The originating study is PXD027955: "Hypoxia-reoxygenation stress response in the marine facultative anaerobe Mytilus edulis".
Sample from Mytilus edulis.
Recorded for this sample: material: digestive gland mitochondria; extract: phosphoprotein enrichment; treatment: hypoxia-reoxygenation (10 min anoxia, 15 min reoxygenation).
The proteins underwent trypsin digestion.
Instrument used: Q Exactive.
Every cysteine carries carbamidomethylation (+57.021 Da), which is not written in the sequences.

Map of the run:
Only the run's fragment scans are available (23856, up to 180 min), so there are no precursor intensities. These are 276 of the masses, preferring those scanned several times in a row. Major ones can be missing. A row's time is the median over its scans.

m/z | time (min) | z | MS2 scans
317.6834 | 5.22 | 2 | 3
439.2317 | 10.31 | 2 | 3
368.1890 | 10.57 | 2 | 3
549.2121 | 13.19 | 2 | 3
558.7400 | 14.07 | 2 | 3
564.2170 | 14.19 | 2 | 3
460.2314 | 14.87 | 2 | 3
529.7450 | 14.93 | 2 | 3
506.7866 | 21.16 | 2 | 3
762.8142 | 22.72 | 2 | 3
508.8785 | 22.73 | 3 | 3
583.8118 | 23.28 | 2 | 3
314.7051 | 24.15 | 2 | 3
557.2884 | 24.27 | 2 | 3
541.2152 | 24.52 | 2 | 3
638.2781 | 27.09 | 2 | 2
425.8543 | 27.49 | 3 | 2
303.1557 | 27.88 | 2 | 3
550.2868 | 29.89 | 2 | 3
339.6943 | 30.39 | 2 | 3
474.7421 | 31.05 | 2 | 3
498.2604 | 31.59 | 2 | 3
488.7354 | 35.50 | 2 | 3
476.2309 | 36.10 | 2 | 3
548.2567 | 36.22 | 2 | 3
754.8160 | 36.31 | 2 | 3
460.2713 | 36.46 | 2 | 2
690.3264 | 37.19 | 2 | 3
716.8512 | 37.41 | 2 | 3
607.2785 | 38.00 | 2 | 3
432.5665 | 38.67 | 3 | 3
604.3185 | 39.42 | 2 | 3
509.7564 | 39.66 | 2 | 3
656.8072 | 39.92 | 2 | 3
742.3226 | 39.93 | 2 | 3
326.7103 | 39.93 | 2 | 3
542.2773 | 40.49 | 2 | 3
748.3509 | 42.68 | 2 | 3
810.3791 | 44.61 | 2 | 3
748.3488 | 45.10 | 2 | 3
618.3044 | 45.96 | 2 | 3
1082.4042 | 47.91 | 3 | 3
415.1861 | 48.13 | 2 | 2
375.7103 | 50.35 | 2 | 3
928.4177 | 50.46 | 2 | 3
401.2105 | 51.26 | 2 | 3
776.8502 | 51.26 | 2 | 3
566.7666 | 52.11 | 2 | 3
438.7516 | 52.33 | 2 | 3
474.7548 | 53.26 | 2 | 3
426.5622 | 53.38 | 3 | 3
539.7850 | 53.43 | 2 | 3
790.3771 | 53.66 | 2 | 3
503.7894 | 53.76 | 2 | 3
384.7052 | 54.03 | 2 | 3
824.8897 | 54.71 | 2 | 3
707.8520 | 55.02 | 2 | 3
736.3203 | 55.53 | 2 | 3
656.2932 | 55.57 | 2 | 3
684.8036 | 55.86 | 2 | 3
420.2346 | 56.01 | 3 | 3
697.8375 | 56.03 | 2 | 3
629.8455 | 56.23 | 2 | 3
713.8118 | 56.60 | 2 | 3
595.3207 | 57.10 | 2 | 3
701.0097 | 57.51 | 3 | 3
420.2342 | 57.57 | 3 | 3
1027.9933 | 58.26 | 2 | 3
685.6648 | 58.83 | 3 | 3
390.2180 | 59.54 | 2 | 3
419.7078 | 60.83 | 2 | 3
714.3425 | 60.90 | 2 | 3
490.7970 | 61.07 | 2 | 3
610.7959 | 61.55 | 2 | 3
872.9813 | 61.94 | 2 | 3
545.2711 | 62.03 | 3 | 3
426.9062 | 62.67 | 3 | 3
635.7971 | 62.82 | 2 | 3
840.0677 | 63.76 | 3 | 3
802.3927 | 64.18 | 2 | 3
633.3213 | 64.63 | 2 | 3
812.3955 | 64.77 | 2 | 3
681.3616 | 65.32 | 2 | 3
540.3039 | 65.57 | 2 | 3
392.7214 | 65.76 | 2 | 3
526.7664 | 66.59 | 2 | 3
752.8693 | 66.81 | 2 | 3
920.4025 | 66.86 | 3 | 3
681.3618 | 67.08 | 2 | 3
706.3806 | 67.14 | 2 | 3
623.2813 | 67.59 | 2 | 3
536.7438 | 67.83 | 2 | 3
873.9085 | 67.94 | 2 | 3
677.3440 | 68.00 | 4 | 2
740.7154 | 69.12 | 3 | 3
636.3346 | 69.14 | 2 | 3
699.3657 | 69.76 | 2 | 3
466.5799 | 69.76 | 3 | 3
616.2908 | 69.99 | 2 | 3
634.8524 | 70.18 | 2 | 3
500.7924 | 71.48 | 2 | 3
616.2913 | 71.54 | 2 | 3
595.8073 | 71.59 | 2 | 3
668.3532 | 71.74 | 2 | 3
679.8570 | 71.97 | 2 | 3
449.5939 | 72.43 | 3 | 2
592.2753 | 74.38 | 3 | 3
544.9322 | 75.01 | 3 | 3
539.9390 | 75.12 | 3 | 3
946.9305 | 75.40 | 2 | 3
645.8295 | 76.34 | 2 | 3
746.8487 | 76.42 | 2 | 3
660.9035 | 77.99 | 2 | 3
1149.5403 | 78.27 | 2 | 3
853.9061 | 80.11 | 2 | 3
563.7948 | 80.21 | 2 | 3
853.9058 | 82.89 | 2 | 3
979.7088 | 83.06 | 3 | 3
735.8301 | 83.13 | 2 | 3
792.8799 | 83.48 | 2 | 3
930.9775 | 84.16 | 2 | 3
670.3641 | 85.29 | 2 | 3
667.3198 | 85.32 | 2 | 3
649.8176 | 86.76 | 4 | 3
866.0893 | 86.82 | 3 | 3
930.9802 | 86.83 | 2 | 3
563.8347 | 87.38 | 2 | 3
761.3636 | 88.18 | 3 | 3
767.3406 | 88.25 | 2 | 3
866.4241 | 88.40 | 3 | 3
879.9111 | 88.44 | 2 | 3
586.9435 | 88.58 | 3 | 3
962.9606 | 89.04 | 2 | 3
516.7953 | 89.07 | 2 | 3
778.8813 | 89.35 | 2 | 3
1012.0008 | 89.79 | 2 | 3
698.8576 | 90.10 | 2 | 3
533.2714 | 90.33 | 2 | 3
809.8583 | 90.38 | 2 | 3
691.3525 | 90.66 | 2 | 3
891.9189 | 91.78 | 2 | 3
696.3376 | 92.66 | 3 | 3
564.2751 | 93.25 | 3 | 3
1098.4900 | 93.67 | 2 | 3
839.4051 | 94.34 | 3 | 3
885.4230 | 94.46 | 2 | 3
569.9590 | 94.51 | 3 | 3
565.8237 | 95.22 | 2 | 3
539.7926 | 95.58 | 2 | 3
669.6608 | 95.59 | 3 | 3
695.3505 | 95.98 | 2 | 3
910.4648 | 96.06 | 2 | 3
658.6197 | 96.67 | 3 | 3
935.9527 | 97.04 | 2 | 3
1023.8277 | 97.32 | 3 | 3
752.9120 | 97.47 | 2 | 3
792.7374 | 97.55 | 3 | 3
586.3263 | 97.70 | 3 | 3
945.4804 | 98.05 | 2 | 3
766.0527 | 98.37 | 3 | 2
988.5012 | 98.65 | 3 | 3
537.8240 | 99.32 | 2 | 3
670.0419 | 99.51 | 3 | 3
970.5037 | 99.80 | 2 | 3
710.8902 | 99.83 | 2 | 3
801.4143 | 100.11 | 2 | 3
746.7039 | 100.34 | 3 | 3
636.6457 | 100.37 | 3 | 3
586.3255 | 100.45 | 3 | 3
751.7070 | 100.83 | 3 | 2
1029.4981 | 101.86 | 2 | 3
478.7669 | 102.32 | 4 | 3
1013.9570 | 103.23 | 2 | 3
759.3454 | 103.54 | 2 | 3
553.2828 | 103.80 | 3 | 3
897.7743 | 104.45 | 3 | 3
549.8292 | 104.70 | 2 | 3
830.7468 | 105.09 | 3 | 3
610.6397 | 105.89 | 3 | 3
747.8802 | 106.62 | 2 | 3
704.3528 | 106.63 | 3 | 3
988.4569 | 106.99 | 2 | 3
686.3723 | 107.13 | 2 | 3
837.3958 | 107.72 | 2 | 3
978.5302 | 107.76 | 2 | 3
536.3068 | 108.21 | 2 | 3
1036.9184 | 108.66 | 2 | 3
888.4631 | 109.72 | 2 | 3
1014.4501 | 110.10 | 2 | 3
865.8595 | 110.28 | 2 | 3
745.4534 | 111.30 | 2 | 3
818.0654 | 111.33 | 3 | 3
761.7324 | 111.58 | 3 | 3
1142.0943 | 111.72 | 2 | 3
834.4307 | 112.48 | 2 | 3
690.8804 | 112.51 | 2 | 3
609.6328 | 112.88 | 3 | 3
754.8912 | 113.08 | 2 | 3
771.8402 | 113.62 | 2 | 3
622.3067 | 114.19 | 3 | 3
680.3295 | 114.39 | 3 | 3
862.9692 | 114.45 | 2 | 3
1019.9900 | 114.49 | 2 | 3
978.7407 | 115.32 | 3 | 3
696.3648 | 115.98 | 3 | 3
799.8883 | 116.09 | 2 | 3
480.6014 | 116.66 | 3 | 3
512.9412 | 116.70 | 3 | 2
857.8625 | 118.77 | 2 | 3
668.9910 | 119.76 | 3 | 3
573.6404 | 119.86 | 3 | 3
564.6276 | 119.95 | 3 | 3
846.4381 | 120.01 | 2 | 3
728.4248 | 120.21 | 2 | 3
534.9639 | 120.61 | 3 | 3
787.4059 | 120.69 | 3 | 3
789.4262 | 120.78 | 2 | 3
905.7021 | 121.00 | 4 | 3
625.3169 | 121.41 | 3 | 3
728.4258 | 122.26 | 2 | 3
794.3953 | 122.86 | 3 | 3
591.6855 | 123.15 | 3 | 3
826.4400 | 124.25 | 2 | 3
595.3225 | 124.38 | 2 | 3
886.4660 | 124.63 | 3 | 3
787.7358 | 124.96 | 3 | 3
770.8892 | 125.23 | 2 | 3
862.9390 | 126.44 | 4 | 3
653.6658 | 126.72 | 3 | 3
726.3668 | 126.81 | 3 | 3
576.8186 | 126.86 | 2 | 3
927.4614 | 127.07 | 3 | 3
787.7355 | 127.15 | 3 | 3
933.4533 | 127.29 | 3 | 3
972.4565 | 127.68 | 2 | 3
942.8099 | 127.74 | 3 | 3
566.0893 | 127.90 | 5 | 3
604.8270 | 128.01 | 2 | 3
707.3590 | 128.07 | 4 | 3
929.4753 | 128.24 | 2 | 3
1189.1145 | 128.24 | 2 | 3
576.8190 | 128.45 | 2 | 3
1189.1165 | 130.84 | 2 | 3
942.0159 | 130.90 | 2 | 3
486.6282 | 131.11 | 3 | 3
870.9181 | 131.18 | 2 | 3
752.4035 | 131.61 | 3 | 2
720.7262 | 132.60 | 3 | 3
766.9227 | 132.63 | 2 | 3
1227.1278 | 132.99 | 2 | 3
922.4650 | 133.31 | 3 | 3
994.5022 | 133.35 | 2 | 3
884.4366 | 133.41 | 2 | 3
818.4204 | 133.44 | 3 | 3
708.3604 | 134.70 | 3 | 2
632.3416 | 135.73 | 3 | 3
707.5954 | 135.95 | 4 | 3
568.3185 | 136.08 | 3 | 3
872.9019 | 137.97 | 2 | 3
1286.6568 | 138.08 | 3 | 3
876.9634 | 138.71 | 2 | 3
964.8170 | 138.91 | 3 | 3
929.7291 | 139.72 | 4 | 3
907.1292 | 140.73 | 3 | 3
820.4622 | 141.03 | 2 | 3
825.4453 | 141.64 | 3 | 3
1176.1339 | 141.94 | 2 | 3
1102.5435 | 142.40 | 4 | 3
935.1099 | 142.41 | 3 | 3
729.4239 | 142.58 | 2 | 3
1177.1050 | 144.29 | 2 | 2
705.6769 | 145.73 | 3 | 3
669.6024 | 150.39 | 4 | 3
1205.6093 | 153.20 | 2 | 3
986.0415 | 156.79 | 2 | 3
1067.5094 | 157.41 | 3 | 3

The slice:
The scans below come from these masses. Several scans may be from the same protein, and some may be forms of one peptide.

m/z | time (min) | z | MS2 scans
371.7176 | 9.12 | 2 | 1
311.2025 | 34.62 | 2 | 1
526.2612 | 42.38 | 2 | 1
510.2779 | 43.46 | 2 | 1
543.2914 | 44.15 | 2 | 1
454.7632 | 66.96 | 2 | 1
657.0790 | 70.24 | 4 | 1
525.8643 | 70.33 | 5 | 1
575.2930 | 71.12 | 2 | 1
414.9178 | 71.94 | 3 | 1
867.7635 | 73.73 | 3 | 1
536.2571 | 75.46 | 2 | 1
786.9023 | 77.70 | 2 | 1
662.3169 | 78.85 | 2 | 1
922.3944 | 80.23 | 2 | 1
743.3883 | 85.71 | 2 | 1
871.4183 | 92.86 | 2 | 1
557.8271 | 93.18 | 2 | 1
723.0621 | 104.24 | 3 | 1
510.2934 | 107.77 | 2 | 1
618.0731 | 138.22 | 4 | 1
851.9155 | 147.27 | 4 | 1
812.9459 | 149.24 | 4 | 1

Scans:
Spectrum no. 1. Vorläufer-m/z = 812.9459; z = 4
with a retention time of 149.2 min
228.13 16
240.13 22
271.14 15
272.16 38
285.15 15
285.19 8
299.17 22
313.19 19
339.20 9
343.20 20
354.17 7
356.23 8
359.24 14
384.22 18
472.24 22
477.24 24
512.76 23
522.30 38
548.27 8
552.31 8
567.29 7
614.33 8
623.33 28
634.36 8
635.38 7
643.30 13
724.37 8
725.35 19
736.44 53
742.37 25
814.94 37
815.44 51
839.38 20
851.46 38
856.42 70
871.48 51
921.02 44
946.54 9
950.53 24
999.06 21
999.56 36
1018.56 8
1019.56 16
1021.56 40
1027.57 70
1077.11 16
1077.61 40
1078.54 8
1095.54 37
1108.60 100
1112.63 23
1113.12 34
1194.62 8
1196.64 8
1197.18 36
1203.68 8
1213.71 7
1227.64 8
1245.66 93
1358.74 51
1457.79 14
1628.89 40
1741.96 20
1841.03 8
Fragment annotation: 359.24 y3 +IAR, 522.30 y4 +Y, 736.44 y6 +TI, 851.46 y7 +D, 950.53 y8 +V, 1021.56 y9 +A, 1108.60 y10 +S, 1245.66 y11 +H, 623.33 y11++, 1358.74 y12 +L, 1628.89 y15 +GNV, 814.94 y15++, 1741.96 y16 +I, 871.48 y16++, 1841.03 y17 +V, 921.02 y17++, 999.06 y19++ +GV, 1027.57 y20++ +G, 1077.11 y21++ +V, 1112.63 y22++ +A, 272.16 b3 +SAL, 343.20 b4 +A, 472.24 b5 +E, 643.30 b7 +GN, 742.37 b8 +V, 856.42 b9 +N, 1095.54 b12 +PAA, 1194.62 b13 +V, 1227.64 y11-H2O, 614.33 y11-H2O++, 1018.56 y20-H2O++, 724.37 b8-H2O, 725.35 b8-NH3, 839.38 b9-NH3, 228.13 int(AVG), 240.13 int(PAA), 271.14 int(GNV), 285.15 int(IGN), 299.17 int(AAVG), 313.19 int(VGGV), 339.20 int(PAAV), 354.17 int(NPAA), 384.22 int(VIGN), 815.44 y15++ M+1, 999.56 y19++ M+1, 1077.61 y21++ M+1, 1113.12 y22++ M+1
Peptide call: SALAEGNVNPAAVGGVVIGNVLHSAVDTIYIAR isolated at M+1
Est. probability: 99%
Also possible: none found
Protein: a variant or close relative of ACAA2 (MEDL_11755, A0A8S3QVF9)

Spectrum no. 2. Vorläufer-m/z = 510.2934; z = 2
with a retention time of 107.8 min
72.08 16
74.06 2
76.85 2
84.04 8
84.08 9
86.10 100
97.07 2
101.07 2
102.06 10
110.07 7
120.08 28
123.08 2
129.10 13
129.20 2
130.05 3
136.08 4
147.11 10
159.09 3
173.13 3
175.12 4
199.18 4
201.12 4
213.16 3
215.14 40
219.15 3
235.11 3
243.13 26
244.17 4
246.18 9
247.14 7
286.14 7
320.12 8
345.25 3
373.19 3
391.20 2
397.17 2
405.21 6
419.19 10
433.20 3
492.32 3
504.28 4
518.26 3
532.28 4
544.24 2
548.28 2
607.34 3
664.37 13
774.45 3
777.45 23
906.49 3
Fragment annotation: 147.11 y1 +K, 246.18 y2 +V, 345.25 y3 +V, 492.32 y4 +F, 607.34 y5 +D, 664.37 y6 +G, 777.45 y7 +L, 906.49 y8 +E, 243.13 b2 +LE, 129.10 y1-H2O, 215.14 a2, 219.15 int(FV-CO), 247.14 int(FV), 286.14 int(LGD), 320.12 int(GDF), 419.19 int(GDFV), 433.20 int(LGDF), 72.08 Imm-V, 84.04 Imm-E-H2O, 84.08 Imm-K-NH3, 86.10 Imm-L/I, 102.06 Imm-E, 120.08 Imm-F
Peptide call: LELGDFVVK
Est. probability: 99%
Also possible: none found
Protein: histidine--tRNA ligase (MEDL_43785, A0A8S3THI6)

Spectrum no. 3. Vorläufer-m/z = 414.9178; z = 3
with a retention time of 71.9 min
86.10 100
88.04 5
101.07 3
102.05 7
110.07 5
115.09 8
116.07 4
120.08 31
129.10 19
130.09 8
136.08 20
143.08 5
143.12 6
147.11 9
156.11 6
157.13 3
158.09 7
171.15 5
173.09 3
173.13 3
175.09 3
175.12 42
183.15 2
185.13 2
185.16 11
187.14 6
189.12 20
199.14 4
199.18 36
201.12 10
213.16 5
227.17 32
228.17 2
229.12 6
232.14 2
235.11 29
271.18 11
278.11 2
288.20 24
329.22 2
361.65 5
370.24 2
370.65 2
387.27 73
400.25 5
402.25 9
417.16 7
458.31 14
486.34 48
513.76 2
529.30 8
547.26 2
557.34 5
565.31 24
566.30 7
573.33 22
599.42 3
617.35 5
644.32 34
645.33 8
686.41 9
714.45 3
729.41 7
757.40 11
Fragment annotation: 175.12 y1 +R, 288.20 y2 +L, 387.27 y3 +V, 486.34 y4 +V, 599.42 y5 +L, 714.45 y6 +D, 228.17 b2 +KV, 329.22 b3 +T, 400.25 b4 +A, 529.30 b5 +E, 644.32 b6 +D, 757.40 b7 +L, 158.09 y1-NH3, 271.18 y2-NH3, 370.24 y3-NH3, 171.15 int(VV-CO), 173.09 int(TA), 173.13 int(VT-CO), 185.16 int(LV-CO), 199.14 int(VV), 201.12 int(VT), 213.16 int(LV), 229.12 int(DL), 417.16 int(TAED), 86.10 Imm-L/I, 88.04 Imm-D, 102.05 Imm-E
Peptide call: KVTAEDLVVLR
Est. probability: 99%
Also possible: none found
Protein: Large ribosomal subunit protein bL21m (MEDL_16550, A0A8S3QZS1)

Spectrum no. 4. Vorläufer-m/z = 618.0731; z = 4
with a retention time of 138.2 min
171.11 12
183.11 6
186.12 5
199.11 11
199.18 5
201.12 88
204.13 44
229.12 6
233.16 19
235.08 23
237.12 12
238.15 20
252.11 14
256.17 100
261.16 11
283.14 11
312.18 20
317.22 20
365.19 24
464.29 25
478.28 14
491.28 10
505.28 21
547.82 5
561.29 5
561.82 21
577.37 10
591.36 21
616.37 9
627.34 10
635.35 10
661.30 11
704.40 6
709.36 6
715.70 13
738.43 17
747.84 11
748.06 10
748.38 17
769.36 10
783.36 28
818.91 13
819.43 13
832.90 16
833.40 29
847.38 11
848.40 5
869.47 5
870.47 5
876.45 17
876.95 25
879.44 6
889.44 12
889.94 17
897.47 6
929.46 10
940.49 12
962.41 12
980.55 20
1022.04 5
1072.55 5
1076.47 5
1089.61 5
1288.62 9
Fragment annotation: 204.13 y2 +GK, 317.22 y3 +L, 464.29 y4 +F, 577.37 y5 +L, 704.40 y12++, 876.45 y15++ +DND, 940.49 y16++ +K, 627.34 y16+++, 1022.04 y17++ +Y, 1072.55 y18++ +T, 229.12 b2 +DL, 833.40 b7, 186.12 y2-H2O, 201.12 a2, 876.95 y15++ M+1
Peptide call: DLPTYKDNDFIRDEAVLFLGK
Est. probability: 99%
Also possible: none found
Protein: 1-phosphatidylinositol-5-phosphate 4-kinase (MEDL_59302, A0A8S3UTM7)

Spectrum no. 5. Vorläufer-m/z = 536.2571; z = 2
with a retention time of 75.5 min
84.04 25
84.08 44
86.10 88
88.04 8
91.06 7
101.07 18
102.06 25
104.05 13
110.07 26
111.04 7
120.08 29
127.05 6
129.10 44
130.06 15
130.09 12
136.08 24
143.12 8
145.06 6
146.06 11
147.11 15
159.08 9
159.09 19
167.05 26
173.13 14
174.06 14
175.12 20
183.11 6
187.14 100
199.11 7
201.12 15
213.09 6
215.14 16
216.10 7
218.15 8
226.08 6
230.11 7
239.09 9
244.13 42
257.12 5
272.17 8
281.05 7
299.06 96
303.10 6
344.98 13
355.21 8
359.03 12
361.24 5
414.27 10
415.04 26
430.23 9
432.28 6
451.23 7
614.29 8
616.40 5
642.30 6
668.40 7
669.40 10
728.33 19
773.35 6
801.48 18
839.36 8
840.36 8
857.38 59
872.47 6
Fragment annotation: 175.12 y1 +R, 451.23 y3 +FE, 614.29 y4 +Y, 728.33 y5 +N, 857.38 y6 +E, 215.14 b2 +TI, 839.36 y6-H2O, 840.36 y6-NH3, 187.14 a2, 84.04 Imm-E-H2O, 86.10 Imm-L/I, 102.06 Imm-E, 120.08 Imm-F, 136.08 Imm-Y
Peptide call: TIENYFER
Est. probability: 99%
Also possible: none found
Protein: CARD domain-containing protein (MEDL_3203, A0A8S3PVS4)

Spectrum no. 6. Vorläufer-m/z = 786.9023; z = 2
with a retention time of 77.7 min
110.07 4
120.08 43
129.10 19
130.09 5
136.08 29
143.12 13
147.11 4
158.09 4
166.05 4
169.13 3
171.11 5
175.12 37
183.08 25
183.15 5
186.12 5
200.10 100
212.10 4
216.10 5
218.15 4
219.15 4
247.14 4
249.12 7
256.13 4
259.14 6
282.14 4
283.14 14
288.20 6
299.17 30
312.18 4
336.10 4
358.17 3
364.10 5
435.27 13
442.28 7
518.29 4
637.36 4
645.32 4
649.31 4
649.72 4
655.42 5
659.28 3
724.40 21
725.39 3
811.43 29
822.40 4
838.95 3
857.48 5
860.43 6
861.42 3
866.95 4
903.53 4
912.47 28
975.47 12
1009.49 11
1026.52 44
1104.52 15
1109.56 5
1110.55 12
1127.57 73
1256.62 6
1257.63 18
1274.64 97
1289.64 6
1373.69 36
Fragment annotation: 175.12 y1 +R, 288.20 y2 +L, 637.36 y5 +YSV, 724.40 y6 +S, 811.43 y7 +S, 912.47 y8 +T, 1026.52 y9 +N, 1127.57 y10 +T, 1274.64 y11 +F, 1373.69 y12 +V, 200.10 b2 +AQ, 299.17 b3 +V, 158.09 y1-NH3, 1009.49 y9-NH3, 1109.56 y10-H2O, 1110.55 y10-NH3, 1256.62 y11-H2O, 183.08 b2-NH3, 282.14 b3-NH3, 216.10 int(TN), 219.15 int(VF-CO), 247.14 int(VF), 249.12 int(FT), 120.08 Imm-F, 136.08 Imm-Y
Peptide call: AQVFTNTSSYSVLR
Est. probability: 99%
Also possible: none found
Protein: SLC25A26 (MEDL_30778, A0A8S3S5B6)

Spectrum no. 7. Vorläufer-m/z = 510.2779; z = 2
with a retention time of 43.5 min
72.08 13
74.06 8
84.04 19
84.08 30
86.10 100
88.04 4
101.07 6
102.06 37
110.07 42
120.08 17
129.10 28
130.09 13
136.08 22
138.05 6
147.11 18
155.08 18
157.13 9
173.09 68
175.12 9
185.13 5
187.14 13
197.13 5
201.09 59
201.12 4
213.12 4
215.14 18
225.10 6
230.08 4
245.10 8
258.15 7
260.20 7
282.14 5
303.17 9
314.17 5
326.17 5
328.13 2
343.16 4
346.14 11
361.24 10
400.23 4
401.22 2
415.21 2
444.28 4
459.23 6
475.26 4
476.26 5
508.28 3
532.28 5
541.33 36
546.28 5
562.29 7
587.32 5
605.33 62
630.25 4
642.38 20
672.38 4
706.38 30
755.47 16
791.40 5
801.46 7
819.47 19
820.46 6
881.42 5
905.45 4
Fragment annotation: 147.11 y1 +K, 260.20 y2 +L, 361.24 y3 +T, 508.28 y4 +M[+15.9949], 605.33 y5 +P, 303.17 y5++, 706.38 y6 +T, 819.47 y7 +I, 201.09 b2 +AE, 314.17 b3 +I, 129.10 y1-H2O, 130.09 y1-NH3, 444.28 y4-CH4SO, 541.33 y5-CH4SO, 587.32 y5-H2O, 642.38 y6-CH4SO, 755.47 y7-CH4SO, 801.46 y7-H2O, 173.09 a2, 187.14 int(IT-CO), 197.13 int(IT-H2O), 215.14 int(IT), 245.10 int(PM[+15.9949]), 328.13 int(TPM[+15.9949]-H2O), 346.14 int(TPM[+15.9949]), 459.23 int(ITPM[+15.9949]), 74.06 Imm-T, 84.04 Imm-E-H2O, 84.08 Imm-K-NH3, 86.10 Imm-L/I, 102.06 Imm-E
Peptide call: AEITPM[+15.9949]TLK
Est. probability: 99%
Also possible: none found
Protein: ACAA2 (MEDL_11755, A0A8S3QVF9)

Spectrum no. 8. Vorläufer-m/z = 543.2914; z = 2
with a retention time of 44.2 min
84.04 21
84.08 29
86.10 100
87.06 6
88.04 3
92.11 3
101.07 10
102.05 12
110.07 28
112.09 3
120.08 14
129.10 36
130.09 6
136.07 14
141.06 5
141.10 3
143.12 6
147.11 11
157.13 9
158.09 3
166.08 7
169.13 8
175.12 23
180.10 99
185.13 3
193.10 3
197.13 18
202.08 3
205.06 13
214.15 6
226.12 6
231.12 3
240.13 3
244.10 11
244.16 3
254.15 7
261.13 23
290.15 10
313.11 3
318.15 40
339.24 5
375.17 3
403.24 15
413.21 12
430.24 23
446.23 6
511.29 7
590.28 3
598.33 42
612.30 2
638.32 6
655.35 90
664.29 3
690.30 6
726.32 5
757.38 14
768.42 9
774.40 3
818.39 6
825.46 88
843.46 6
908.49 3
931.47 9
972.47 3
Fragment annotation: 175.12 y1 +R, 430.24 y4 +PAS, 598.33 y6 +PA, 655.35 y7 +G, 768.42 y8 +I, 825.46 y9 +G, 261.13 b2 +IM[+15.9949], 318.15 b3 +G, 158.09 y1-NH3, 413.21 y4-NH3, 638.32 y7-NH3, 908.49 y10-CH4SO, 197.13 b2-CH4SO, 254.15 b3-CH4SO, 290.15 a3, 511.29 precursor-CH4SO++, 205.06 int(M[+15.9949]G), 226.12 int(GPA), 240.13 int(APA), 375.17 int(M[+15.9949]GIG), 86.10 Imm-L/I, 112.09 Imm-R-NH3
Peptide call: IM[+15.9949]GIGPAPASR
Est. probability: 99%
Also possible: none found
Protein: ACAA2 (MEDL_11755, A0A8S3QVF9)

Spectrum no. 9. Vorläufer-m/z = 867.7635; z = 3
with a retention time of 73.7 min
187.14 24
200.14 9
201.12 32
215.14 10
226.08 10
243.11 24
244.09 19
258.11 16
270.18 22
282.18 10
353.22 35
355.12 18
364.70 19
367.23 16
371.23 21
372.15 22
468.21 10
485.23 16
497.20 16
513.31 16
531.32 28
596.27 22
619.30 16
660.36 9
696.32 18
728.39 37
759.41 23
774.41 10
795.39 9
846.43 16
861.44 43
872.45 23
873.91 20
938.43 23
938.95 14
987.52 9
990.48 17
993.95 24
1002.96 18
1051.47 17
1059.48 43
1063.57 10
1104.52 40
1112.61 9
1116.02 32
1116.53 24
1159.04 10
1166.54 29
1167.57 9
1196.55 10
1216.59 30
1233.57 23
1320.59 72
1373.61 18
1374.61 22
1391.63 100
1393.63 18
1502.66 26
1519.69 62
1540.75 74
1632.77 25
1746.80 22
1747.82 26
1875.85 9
Fragment annotation: 531.32 y4, 660.36 y5 +E, 774.41 y6 +N, 861.44 y7 +S, 990.48 y8 +E, 1104.52 y9 +N, 1233.57 y10 +E, 1320.59 y11 +S, 1391.63 y12 +A, 696.32 y12++, 1519.69 y13 +Q, 1632.77 y14 +I, 1746.80 y15 +N, 873.91 y15++, 1875.85 y16 +E, 938.43 y16++, 1059.48 y18++ +NQ, 1116.02 y19++ +L, 1166.54 y20++ +T, 270.18 b3 +AVV, 371.23 b4 +T, 513.31 y4-H2O, 1373.61 y12-H2O, 1374.61 y12-NH3, 1502.66 y13-NH3, 993.95 y17-NH3++, 353.22 b4-H2O, 187.14 int(TL-CO), 201.12 int(VT), 215.14 int(TL), 226.08 int(EN-H2O), 243.11 int(NQ), 244.09 int(EN), 258.11 int(QE), 372.15 int(NQE), 485.23 int(LNQE), 1747.82 y15 M+1
Peptide call: AVVTLNQENIQASENESNELRDK
Est. probability: 99%
Also possible: none found
Protein: CARD domain-containing protein (MEDL_3203, A0A8S3PVS4)

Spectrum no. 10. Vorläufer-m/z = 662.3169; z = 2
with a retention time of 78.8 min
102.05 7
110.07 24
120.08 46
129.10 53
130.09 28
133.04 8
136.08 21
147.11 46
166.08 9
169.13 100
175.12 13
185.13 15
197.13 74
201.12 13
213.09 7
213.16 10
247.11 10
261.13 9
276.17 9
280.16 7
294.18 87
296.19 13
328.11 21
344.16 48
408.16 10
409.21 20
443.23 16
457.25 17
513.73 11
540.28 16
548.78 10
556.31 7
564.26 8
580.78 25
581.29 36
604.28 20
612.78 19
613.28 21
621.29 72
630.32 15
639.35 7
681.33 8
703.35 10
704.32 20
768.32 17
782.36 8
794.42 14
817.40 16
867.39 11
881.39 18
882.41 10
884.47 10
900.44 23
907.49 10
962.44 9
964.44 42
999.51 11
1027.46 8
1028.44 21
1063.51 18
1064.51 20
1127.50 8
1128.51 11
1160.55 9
Fragment annotation: 147.11 y1 +K, 294.18 y2 +F, 409.21 y3 +D, 621.29 y5 +PD, 768.32 y6 +M[+15.9949], 1028.44 y8 +M[+15.9949]L, 1127.50 y9 +V, 564.26 y9++, 612.78 y10++ +P, 197.13 b2 +VP, 296.19 b3 +V, 443.23 b4 +M[+15.9949], 556.31 b5 +L, 703.35 b6 +M[+15.9949], 129.10 y1-H2O, 130.09 y1-NH3, 276.17 y2-H2O, 704.32 y6-CH4SO, 817.40 y7-CH4SO, 964.44 y8-CH4SO, 1063.51 y9-CH4SO, 580.78 y10-CH4SO++, 639.35 b6-CH4SO, 169.13 a2, 630.32 precursor-CH4SO++, 213.09 int(PD), 247.11 int(VM[+15.9949]), 261.13 int(M[+15.9949]L), 328.11 int(PDD), 344.16 int(PVM[+15.9949]), 408.16 int(M[+15.9949]LM[+15.9949]), 457.25 int(PVM[+15.9949]L), 604.28 int(PVM[+15.9949]LM[+15.9949]), 120.08 Imm-F, 581.29 y10-CH4SO++ M+1, 613.28 y10++ M+1
Peptide call: VPVM[+15.9949]LM[+15.9949]PDDFK
Est. probability: 99%
Also possible: none found
Protein: 1-phosphatidylinositol-5-phosphate 4-kinase (MEDL_59302, A0A8S3UTM7)

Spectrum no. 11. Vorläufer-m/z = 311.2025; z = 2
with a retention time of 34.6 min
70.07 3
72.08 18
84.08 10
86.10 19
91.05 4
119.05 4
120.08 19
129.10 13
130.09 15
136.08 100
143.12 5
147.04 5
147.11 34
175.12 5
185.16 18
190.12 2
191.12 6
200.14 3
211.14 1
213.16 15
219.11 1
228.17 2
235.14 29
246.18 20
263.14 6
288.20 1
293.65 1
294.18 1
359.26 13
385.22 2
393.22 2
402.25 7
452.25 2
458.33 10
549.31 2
Fragment annotation: -
Peptide call: no confident match

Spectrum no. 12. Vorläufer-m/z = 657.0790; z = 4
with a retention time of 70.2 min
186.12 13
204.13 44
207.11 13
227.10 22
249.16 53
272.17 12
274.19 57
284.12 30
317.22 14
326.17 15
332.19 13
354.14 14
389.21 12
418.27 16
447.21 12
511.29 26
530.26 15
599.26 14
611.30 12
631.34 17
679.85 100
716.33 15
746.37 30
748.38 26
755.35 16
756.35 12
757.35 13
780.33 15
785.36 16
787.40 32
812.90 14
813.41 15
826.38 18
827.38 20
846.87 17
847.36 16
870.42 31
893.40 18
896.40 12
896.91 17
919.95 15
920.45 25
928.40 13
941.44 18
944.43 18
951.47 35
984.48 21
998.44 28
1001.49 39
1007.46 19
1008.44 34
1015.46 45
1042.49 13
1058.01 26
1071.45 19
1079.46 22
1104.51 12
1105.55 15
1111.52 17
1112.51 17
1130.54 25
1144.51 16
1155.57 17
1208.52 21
Fragment annotation: 204.13 y2 +GK, 317.22 y3 +L, 418.27 y4 +T, 1105.55 y10, 679.85 y12++ +PR, 748.38 y13++ +H, 812.90 y14++ +E, 870.42 y15++ +D, 919.95 y16++ +V, 984.48 y17++ +E, 1058.01 y18++ +F, 186.12 b2 +KG, 511.29 b5 +PEV, 787.40 b7 +FE, 1001.49 b9 +VD, 1130.54 b10 +E, 1104.51 b19++, 284.12 int(GPE), 326.17 int(PEV), 813.41 y14++ M+1, 920.45 y16++ M+1
Peptide call: KGPEVFEVDEHPRPQTTMETLGK
Est. probability: 99%
Also possible: none found
Protein: ACAA2 (MEDL_11755, A0A8S3QVF9)

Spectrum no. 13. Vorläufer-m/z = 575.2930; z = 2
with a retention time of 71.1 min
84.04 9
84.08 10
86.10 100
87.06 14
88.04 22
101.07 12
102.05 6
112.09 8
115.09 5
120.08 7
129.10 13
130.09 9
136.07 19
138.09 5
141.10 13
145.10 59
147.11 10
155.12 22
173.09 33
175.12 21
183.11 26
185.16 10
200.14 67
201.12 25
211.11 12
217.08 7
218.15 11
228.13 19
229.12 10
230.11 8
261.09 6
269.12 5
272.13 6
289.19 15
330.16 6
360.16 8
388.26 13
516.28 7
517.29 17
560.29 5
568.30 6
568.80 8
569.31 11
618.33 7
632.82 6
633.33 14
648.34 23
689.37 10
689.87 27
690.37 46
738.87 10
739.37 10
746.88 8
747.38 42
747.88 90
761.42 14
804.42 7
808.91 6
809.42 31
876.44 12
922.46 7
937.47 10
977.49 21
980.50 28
Fragment annotation: 147.11 y1 +K, 218.15 y2 +A, 289.19 y3 +A, 388.26 y4 +V, 517.29 y5 +E, 648.34 y6 +M, 761.42 y7 +L, 876.44 y8 +D, 977.49 y9 +T, 173.09 b2 +TA, 129.10 y1-H2O, 130.09 y1-NH3, 200.14 y2-H2O, 201.12 y2-NH3, 145.10 a2, 330.16 int(TDL), 360.16 int(DLM), 84.04 Imm-E-H2O, 84.08 Imm-K-NH3, 86.10 Imm-L/I, 88.04 Imm-D, 102.05 Imm-E
Peptide call: TATDLMEVAAK
Est. probability: 99%
Also possible: none found
Protein: ACAA2 (MEDL_11755, A0A8S3QVF9)

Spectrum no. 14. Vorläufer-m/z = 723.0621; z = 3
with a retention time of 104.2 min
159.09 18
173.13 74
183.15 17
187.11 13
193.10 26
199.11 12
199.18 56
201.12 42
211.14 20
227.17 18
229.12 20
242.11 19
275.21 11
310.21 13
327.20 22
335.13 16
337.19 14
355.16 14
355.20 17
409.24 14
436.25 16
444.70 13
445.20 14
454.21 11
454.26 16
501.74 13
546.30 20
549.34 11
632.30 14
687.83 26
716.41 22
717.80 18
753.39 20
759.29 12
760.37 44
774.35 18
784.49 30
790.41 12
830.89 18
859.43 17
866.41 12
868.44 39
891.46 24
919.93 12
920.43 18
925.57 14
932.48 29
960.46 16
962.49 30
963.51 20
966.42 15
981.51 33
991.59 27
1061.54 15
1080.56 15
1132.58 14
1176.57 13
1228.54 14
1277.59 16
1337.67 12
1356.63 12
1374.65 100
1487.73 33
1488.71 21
Fragment annotation: 409.24 y3 +YVK, 546.30 y4 +H, 716.41 y6 +GL, 960.46 y8 +ED, 1176.57 y10 +TD, 1277.59 y11 +T, 1374.65 y12 +P, 687.83 y12++, 1487.73 y13 +L, 227.17 b2 +II, 1356.63 y12-H2O, 962.49 y18-NH3++, 199.18 a2, 242.11 int(SGP), 310.21 int(PLV), 355.20 int(ISGP)
Peptide call: IISGPLVLPTTDEDGLHYVK
Est. probability: 90%
Also possible: none found
Protein: EXOG (MEDL_36717, A0A8S3SSQ1)

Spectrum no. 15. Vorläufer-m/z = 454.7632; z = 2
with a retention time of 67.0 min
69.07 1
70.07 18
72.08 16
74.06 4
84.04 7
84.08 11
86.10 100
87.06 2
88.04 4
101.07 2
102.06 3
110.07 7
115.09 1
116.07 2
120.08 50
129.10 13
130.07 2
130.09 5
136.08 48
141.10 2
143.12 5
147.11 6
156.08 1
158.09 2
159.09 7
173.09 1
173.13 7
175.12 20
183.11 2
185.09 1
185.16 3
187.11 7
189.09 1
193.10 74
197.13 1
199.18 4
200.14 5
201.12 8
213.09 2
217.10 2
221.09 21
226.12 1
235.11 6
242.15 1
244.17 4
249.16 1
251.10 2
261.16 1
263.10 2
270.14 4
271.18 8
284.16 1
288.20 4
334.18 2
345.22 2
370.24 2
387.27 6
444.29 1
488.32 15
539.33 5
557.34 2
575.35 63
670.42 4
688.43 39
Fragment annotation: 175.12 y1 +R, 288.20 y2 +I, 387.27 y3 +V, 488.32 y4 +T, 575.35 y5 +S, 688.43 y6 +L, 221.09 b2 +GY, 334.18 b3 +L, 158.09 y1-NH3, 271.18 y2-NH3, 370.24 y3-NH3, 557.34 y5-H2O, 670.42 y6-H2O, 193.10 a2, 173.13 int(LS-CO), 183.11 int(LS-H2O), 189.09 int(ST), 201.12 int(LS), 72.08 Imm-V, 74.06 Imm-T, 86.10 Imm-L/I, 136.08 Imm-Y
Peptide call: GYLSTVIR
Est. probability: 99%
Also possible: none found
Protein: SLC25A26 (MEDL_30778, A0A8S3S5B6)

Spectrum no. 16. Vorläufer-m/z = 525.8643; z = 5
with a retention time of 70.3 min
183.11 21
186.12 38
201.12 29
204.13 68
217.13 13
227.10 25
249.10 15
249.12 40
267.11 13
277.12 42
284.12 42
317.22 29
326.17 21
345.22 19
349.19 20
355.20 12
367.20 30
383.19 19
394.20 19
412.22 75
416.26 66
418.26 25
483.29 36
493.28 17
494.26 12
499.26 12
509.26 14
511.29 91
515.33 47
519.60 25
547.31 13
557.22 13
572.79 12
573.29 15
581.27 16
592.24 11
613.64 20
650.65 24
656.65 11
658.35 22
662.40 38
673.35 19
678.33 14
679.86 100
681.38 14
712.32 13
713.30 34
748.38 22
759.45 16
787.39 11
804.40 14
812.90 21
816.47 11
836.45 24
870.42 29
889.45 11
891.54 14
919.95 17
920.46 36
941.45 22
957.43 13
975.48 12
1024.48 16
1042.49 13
Same neutral mass as scan 12, in a different charge state and at about the same time. Shared peaks include scan 12's y2, y3, y4, y12++, y13++, y14++, y15++ and y16++.
Fragment annotation: 204.13 y2 +GK, 317.22 y3 +L, 418.26 y4 +T, 547.31 y5 +E, 679.86 y12++, 748.38 y13++ +H, 499.26 y13+++, 812.90 y14++ +E, 870.42 y15++ +D, 919.95 y16++ +V, 613.64 y16+++, 656.65 y17+++ +E, 186.12 b2 +KG, 412.22 b4 +PE, 511.29 b5 +V, 658.35 b6 +F, 394.20 b7++ +E, 201.12 y4-NH3++, 975.48 y17-H2O++, 493.28 b5-H2O, 494.26 b5-NH3, 483.29 a5, 227.10 int(PE), 249.10 int(EH-H2O), 249.12 int(FE-CO), 267.11 int(EH), 277.12 int(FE), 284.12 int(GPE), 326.17 int(PEV), 383.19 int(GPEV), 920.46 y16++ M+1
Peptide call: KGPEVFEVDEHPRPQTTMETLGK
Est. probability: 99%
Also possible: none found
Protein: ACAA2 (MEDL_11755, A0A8S3QVF9)

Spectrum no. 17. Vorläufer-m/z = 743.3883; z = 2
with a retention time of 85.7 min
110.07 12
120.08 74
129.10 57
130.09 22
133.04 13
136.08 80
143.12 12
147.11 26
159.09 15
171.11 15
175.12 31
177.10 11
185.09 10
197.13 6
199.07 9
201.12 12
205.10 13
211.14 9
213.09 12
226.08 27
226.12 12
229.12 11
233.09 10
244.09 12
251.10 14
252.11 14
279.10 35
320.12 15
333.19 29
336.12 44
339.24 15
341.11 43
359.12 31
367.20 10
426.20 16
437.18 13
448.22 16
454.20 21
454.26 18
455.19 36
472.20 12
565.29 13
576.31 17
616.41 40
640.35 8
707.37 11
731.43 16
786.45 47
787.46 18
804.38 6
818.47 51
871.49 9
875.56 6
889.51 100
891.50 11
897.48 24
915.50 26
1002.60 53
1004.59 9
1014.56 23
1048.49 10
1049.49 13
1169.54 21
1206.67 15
Fragment annotation: 147.11 y1 +K, 333.19 y2 +W, 448.22 y3 +D, 576.31 y4 +K, 786.45 y6 +PI, 915.50 y7 +E, 1014.56 y8 +V, 244.09 b2 +EN, 359.12 b3 +D, 472.20 b4 +L, 129.10 y1-H2O, 130.09 y1-NH3, 897.48 y7-H2O, 226.08 b2-H2O, 341.11 b3-H2O, 339.24 int(PIK), 159.09 Imm-W
Peptide call: ENDLVEPIKDWK
Est. probability: 90%
Also possible: none found
Protein: RP-L24 (MEDL_34809, A0A8S3SKS2)

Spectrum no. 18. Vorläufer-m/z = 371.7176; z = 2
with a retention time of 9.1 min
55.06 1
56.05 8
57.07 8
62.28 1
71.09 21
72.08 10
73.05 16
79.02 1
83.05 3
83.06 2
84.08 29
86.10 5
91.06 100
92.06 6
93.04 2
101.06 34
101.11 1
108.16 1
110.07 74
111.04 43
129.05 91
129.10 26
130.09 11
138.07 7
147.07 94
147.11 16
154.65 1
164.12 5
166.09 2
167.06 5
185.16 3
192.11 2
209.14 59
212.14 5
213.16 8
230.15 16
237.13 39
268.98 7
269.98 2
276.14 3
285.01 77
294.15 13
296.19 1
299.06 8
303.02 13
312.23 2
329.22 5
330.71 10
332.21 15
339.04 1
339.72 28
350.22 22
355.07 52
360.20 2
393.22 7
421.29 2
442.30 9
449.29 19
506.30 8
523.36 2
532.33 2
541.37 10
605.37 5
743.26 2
Fragment annotation: -
Peptide call: unassigned

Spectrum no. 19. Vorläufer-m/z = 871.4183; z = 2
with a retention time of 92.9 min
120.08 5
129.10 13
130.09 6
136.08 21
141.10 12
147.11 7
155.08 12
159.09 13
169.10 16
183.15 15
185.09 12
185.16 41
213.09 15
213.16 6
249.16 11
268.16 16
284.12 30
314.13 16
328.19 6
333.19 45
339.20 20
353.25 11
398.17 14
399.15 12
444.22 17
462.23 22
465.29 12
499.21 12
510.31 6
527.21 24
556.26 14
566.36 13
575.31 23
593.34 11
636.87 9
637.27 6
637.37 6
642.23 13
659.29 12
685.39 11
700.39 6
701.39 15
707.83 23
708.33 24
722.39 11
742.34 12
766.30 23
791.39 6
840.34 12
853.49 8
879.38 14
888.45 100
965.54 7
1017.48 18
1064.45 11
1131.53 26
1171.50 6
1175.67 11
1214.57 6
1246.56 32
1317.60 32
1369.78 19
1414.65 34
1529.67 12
Fragment annotation: 147.11 y1 +K, 333.19 y2 +W, 462.23 y3 +E, 575.31 y4 +I, 791.39 y6 +TD, 888.45 y7 +P, 1017.48 y8 +E, 1131.53 y9 +N, 1246.56 y10 +D, 1317.60 y11 +A, 659.29 y11++, 1414.65 y12 +P, 707.83 y12++, 1529.67 y13 +D, 213.16 b2 +LV, 328.19 b3 +D, 129.10 y1-H2O, 130.09 y1-NH3, 444.22 y3-H2O, 708.33 b7-NH3, 185.16 a2, 141.10 int(PA-CO), 169.10 int(PA), 185.09 int(DP-CO), 213.09 int(DP), 284.12 int(DPA), 314.13 int(PTD), 398.17 int(PADN), 399.15 int(DPAD), 527.21 int(PADNE), 556.26 int(PTDIE), 742.34 int(PTDIEW), 159.09 Imm-W
Peptide call: LVDPADNEPTDIEWK
Est. probability: 99%
Also possible: none found
Protein: RP-L24 (MEDL_34809, A0A8S3SKS2)

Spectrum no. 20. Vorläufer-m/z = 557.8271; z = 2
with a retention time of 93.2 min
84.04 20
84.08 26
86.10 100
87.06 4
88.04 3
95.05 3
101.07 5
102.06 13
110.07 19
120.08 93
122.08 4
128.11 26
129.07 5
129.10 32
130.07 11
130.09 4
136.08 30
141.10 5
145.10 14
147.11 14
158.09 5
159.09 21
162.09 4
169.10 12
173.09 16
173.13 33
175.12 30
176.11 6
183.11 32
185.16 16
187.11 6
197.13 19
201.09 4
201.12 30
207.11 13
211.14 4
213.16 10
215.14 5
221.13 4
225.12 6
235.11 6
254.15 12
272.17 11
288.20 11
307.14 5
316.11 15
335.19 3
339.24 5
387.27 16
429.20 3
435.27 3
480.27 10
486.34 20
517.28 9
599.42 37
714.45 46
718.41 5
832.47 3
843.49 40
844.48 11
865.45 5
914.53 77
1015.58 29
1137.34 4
Against scan 3, this peptide measures about 128.09 Da lighter. Shared peaks include that scan's y1, y2, y3, y4, y5 and y6. Shifted by that mass: that scan's b3 to 201.12 (b2 here).
Fragment annotation: 175.12 y1 +R, 288.20 y2 +L, 387.27 y3 +V, 486.34 y4 +V, 599.42 y5 +L, 714.45 y6 +D, 843.49 y7 +E, 914.53 y8 +A, 1015.58 y9 +T, 201.12 b2 +VT, 158.09 y1-NH3, 183.11 b2-H2O, 254.15 b3-H2O, 173.13 a2, 145.10 int(TA-CO), 173.09 int(TA), 185.16 int(LV-CO), 201.09 int(AE), 213.16 int(LV), 316.11 int(AED), 429.20 int(AEDL), 84.04 Imm-E-H2O, 86.10 Imm-L/I, 88.04 Imm-D, 102.06 Imm-E
Peptide call: VTAEDLVVLR
Est. probability: 99%
Also possible: none found
Protein: Large ribosomal subunit protein bL21m (MEDL_16550, A0A8S3QZS1)

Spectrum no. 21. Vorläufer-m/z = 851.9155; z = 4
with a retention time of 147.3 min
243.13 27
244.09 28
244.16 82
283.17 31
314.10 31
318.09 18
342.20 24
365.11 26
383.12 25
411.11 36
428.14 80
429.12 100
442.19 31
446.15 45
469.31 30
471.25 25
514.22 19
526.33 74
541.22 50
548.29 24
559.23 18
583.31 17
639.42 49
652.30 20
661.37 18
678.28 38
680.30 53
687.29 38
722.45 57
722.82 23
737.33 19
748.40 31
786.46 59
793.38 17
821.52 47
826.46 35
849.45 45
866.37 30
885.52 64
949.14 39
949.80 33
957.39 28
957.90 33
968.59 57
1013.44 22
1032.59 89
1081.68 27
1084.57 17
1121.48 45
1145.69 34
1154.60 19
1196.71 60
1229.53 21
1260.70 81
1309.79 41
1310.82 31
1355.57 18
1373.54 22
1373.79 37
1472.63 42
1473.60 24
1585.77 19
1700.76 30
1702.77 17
Fragment annotation: -
Peptide call: no reliable match

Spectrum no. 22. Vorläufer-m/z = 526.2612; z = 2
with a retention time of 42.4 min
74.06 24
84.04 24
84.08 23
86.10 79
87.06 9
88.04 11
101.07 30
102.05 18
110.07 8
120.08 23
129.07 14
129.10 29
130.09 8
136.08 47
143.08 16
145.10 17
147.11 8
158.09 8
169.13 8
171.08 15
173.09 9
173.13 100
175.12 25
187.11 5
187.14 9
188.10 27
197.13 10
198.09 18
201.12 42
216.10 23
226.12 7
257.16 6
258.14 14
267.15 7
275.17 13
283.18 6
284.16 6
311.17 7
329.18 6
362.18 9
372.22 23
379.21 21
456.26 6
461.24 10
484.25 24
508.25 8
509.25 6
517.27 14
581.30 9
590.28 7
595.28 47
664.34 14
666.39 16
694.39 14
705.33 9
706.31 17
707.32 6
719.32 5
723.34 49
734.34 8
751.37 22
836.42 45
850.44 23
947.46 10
Fragment annotation: 175.12 y1 +R, 379.21 y3 +GF, 508.25 y4 +E, 595.28 y5 +S, 723.34 y6 +Q, 836.42 y7 +L, 216.10 b2 +NT, 329.18 b3 +L, 158.09 y1-NH3, 705.33 y6-H2O, 706.31 y6-NH3, 198.09 b2-H2O, 311.17 b3-H2O, 87.06 a1, 188.10 a2, 74.06 Imm-T, 84.04 Imm-E-H2O, 86.10 Imm-L/I, 101.07 Imm-Q, 102.05 Imm-E, 120.08 Imm-F
Peptide call: NTLQSEGFR
Est. probability: 99%
Also possible: none found
Protein: SLC25A26 (MEDL_30778, A0A8S3S5B6)
Likely co-fragmented peptide: TVVSFGGQQK/2 at m/z 525.78, with 147.11 y1, 201.12 b2, 275.17 y2, 517.27 y5, 664.34 y6, 751.37 y7, 850.44 y8

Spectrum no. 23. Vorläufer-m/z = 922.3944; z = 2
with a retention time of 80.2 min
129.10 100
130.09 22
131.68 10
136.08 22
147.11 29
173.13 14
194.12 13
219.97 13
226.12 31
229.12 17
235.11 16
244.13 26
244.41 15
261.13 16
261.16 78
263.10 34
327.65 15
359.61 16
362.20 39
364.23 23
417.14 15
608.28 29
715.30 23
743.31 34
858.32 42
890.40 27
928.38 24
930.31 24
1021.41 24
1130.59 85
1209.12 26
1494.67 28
Fragment annotation: 147.11 y1 +K, 261.16 y2 +N, 362.20 y3 +T, 263.10 b2 +FD, 858.32 b7, 129.10 y1-H2O, 130.09 y1-NH3, 244.13 y2-NH3, 235.11 a2, 136.08 Imm-Y
Peptide call: FDIDDHDYM[+15.9949]NSLTNK
Est. probability: 90%
Also possible: none found
Protein: 1-phosphatidylinositol-5-phosphate 4-kinase (MEDL_59302, A0A8S3UTM7)

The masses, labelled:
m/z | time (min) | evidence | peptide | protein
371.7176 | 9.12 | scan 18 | no label | -
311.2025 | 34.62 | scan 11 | no label | -
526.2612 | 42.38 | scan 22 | NTLQSEGFR | SLC25A26 (A0A8S3S5B6)
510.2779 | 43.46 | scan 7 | AEITPM[+15.9949]TLK | ACAA2 (A0A8S3QVF9)
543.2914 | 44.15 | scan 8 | IM[+15.9949]GIGPAPASR | ACAA2 (A0A8S3QVF9)
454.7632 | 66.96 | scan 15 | GYLSTVIR | SLC25A26 (A0A8S3S5B6)
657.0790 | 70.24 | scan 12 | KGPEVFEVDEHPRPQTTMETLGK | ACAA2 (A0A8S3QVF9)
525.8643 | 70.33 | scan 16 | KGPEVFEVDEHPRPQTTMETLGK | ACAA2 (A0A8S3QVF9)
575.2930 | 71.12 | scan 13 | TATDLMEVAAK | ACAA2 (A0A8S3QVF9)
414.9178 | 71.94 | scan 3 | KVTAEDLVVLR | Large ribosomal subunit protein bL21m (A0A8S3QZS1)
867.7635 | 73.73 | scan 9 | AVVTLNQENIQASENESNELRDK | CARD domain-containing protein (A0A8S3PVS4)
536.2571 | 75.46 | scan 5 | TIENYFER | CARD domain-containing protein (A0A8S3PVS4)
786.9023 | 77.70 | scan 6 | AQVFTNTSSYSVLR | SLC25A26 (A0A8S3S5B6)
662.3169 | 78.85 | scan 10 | VPVM[+15.9949]LM[+15.9949]PDDFK | 1-phosphatidylinositol-5-phosphate 4-kinase (A0A8S3UTM7)
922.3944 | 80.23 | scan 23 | FDIDDHDYM[+15.9949]NSLTNK | 1-phosphatidylinositol-5-phosphate 4-kinase (A0A8S3UTM7)
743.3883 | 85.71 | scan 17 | ENDLVEPIKDWK | RP-L24 (A0A8S3SKS2)
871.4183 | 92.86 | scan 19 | LVDPADNEPTDIEWK | RP-L24 (A0A8S3SKS2)
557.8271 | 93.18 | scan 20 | VTAEDLVVLR | Large ribosomal subunit protein bL21m (A0A8S3QZS1)
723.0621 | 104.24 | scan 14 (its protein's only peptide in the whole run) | IISGPLVLPTTDEDGLHYVK | EXOG (A0A8S3SSQ1) (rests on one peptide)
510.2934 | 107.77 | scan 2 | LELGDFVVK | histidine--tRNA ligase (A0A8S3THI6)
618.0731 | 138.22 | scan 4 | DLPTYKDNDFIRDEAVLFLGK | 1-phosphatidylinositol-5-phosphate 4-kinase (A0A8S3UTM7)
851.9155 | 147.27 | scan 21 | no label | -
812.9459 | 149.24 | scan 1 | SALAEGNVNPAAVGGVVIGNVLHSAVDTIYIAR isolated at M+1 | a variant or close relative of ACAA2 (A0A8S3QVF9)

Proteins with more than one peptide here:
- Scans 1, 7, 8, 12, 13 and 16: 5 peptides of ACAA2 (MEDL_11755, A0A8S3QVF9) or of its close relatives.
- Scans 3 and 20: 2 peptides of Large ribosomal subunit protein bL21m (MEDL_16550, A0A8S3QZS1). These scans cover residues 113-123 of its 212 residues.
- Scans 4, 10 and 23: 3 peptides of 1-phosphatidylinositol-5-phosphate 4-kinase (MEDL_59302, A0A8S3UTM7). These scans cover residues 46-56, 94-108 and 240-260 of its 424 residues.
- Scans 5 and 9: 2 peptides of CARD domain-containing protein (MEDL_3203, A0A8S3PVS4). These scans cover residues 186-208 and 384-391 of its 1058 residues.
- Scans 6, 15 and 22: 3 peptides of SLC25A26 (MEDL_30778, A0A8S3S5B6). These scans cover residues 116-138 and 143-150 of its 276 residues.
- Scans 17 and 19: 2 peptides of RP-L24 (MEDL_34809, A0A8S3SKS2). These scans cover residues 72-83 and 150-164 of its 247 residues.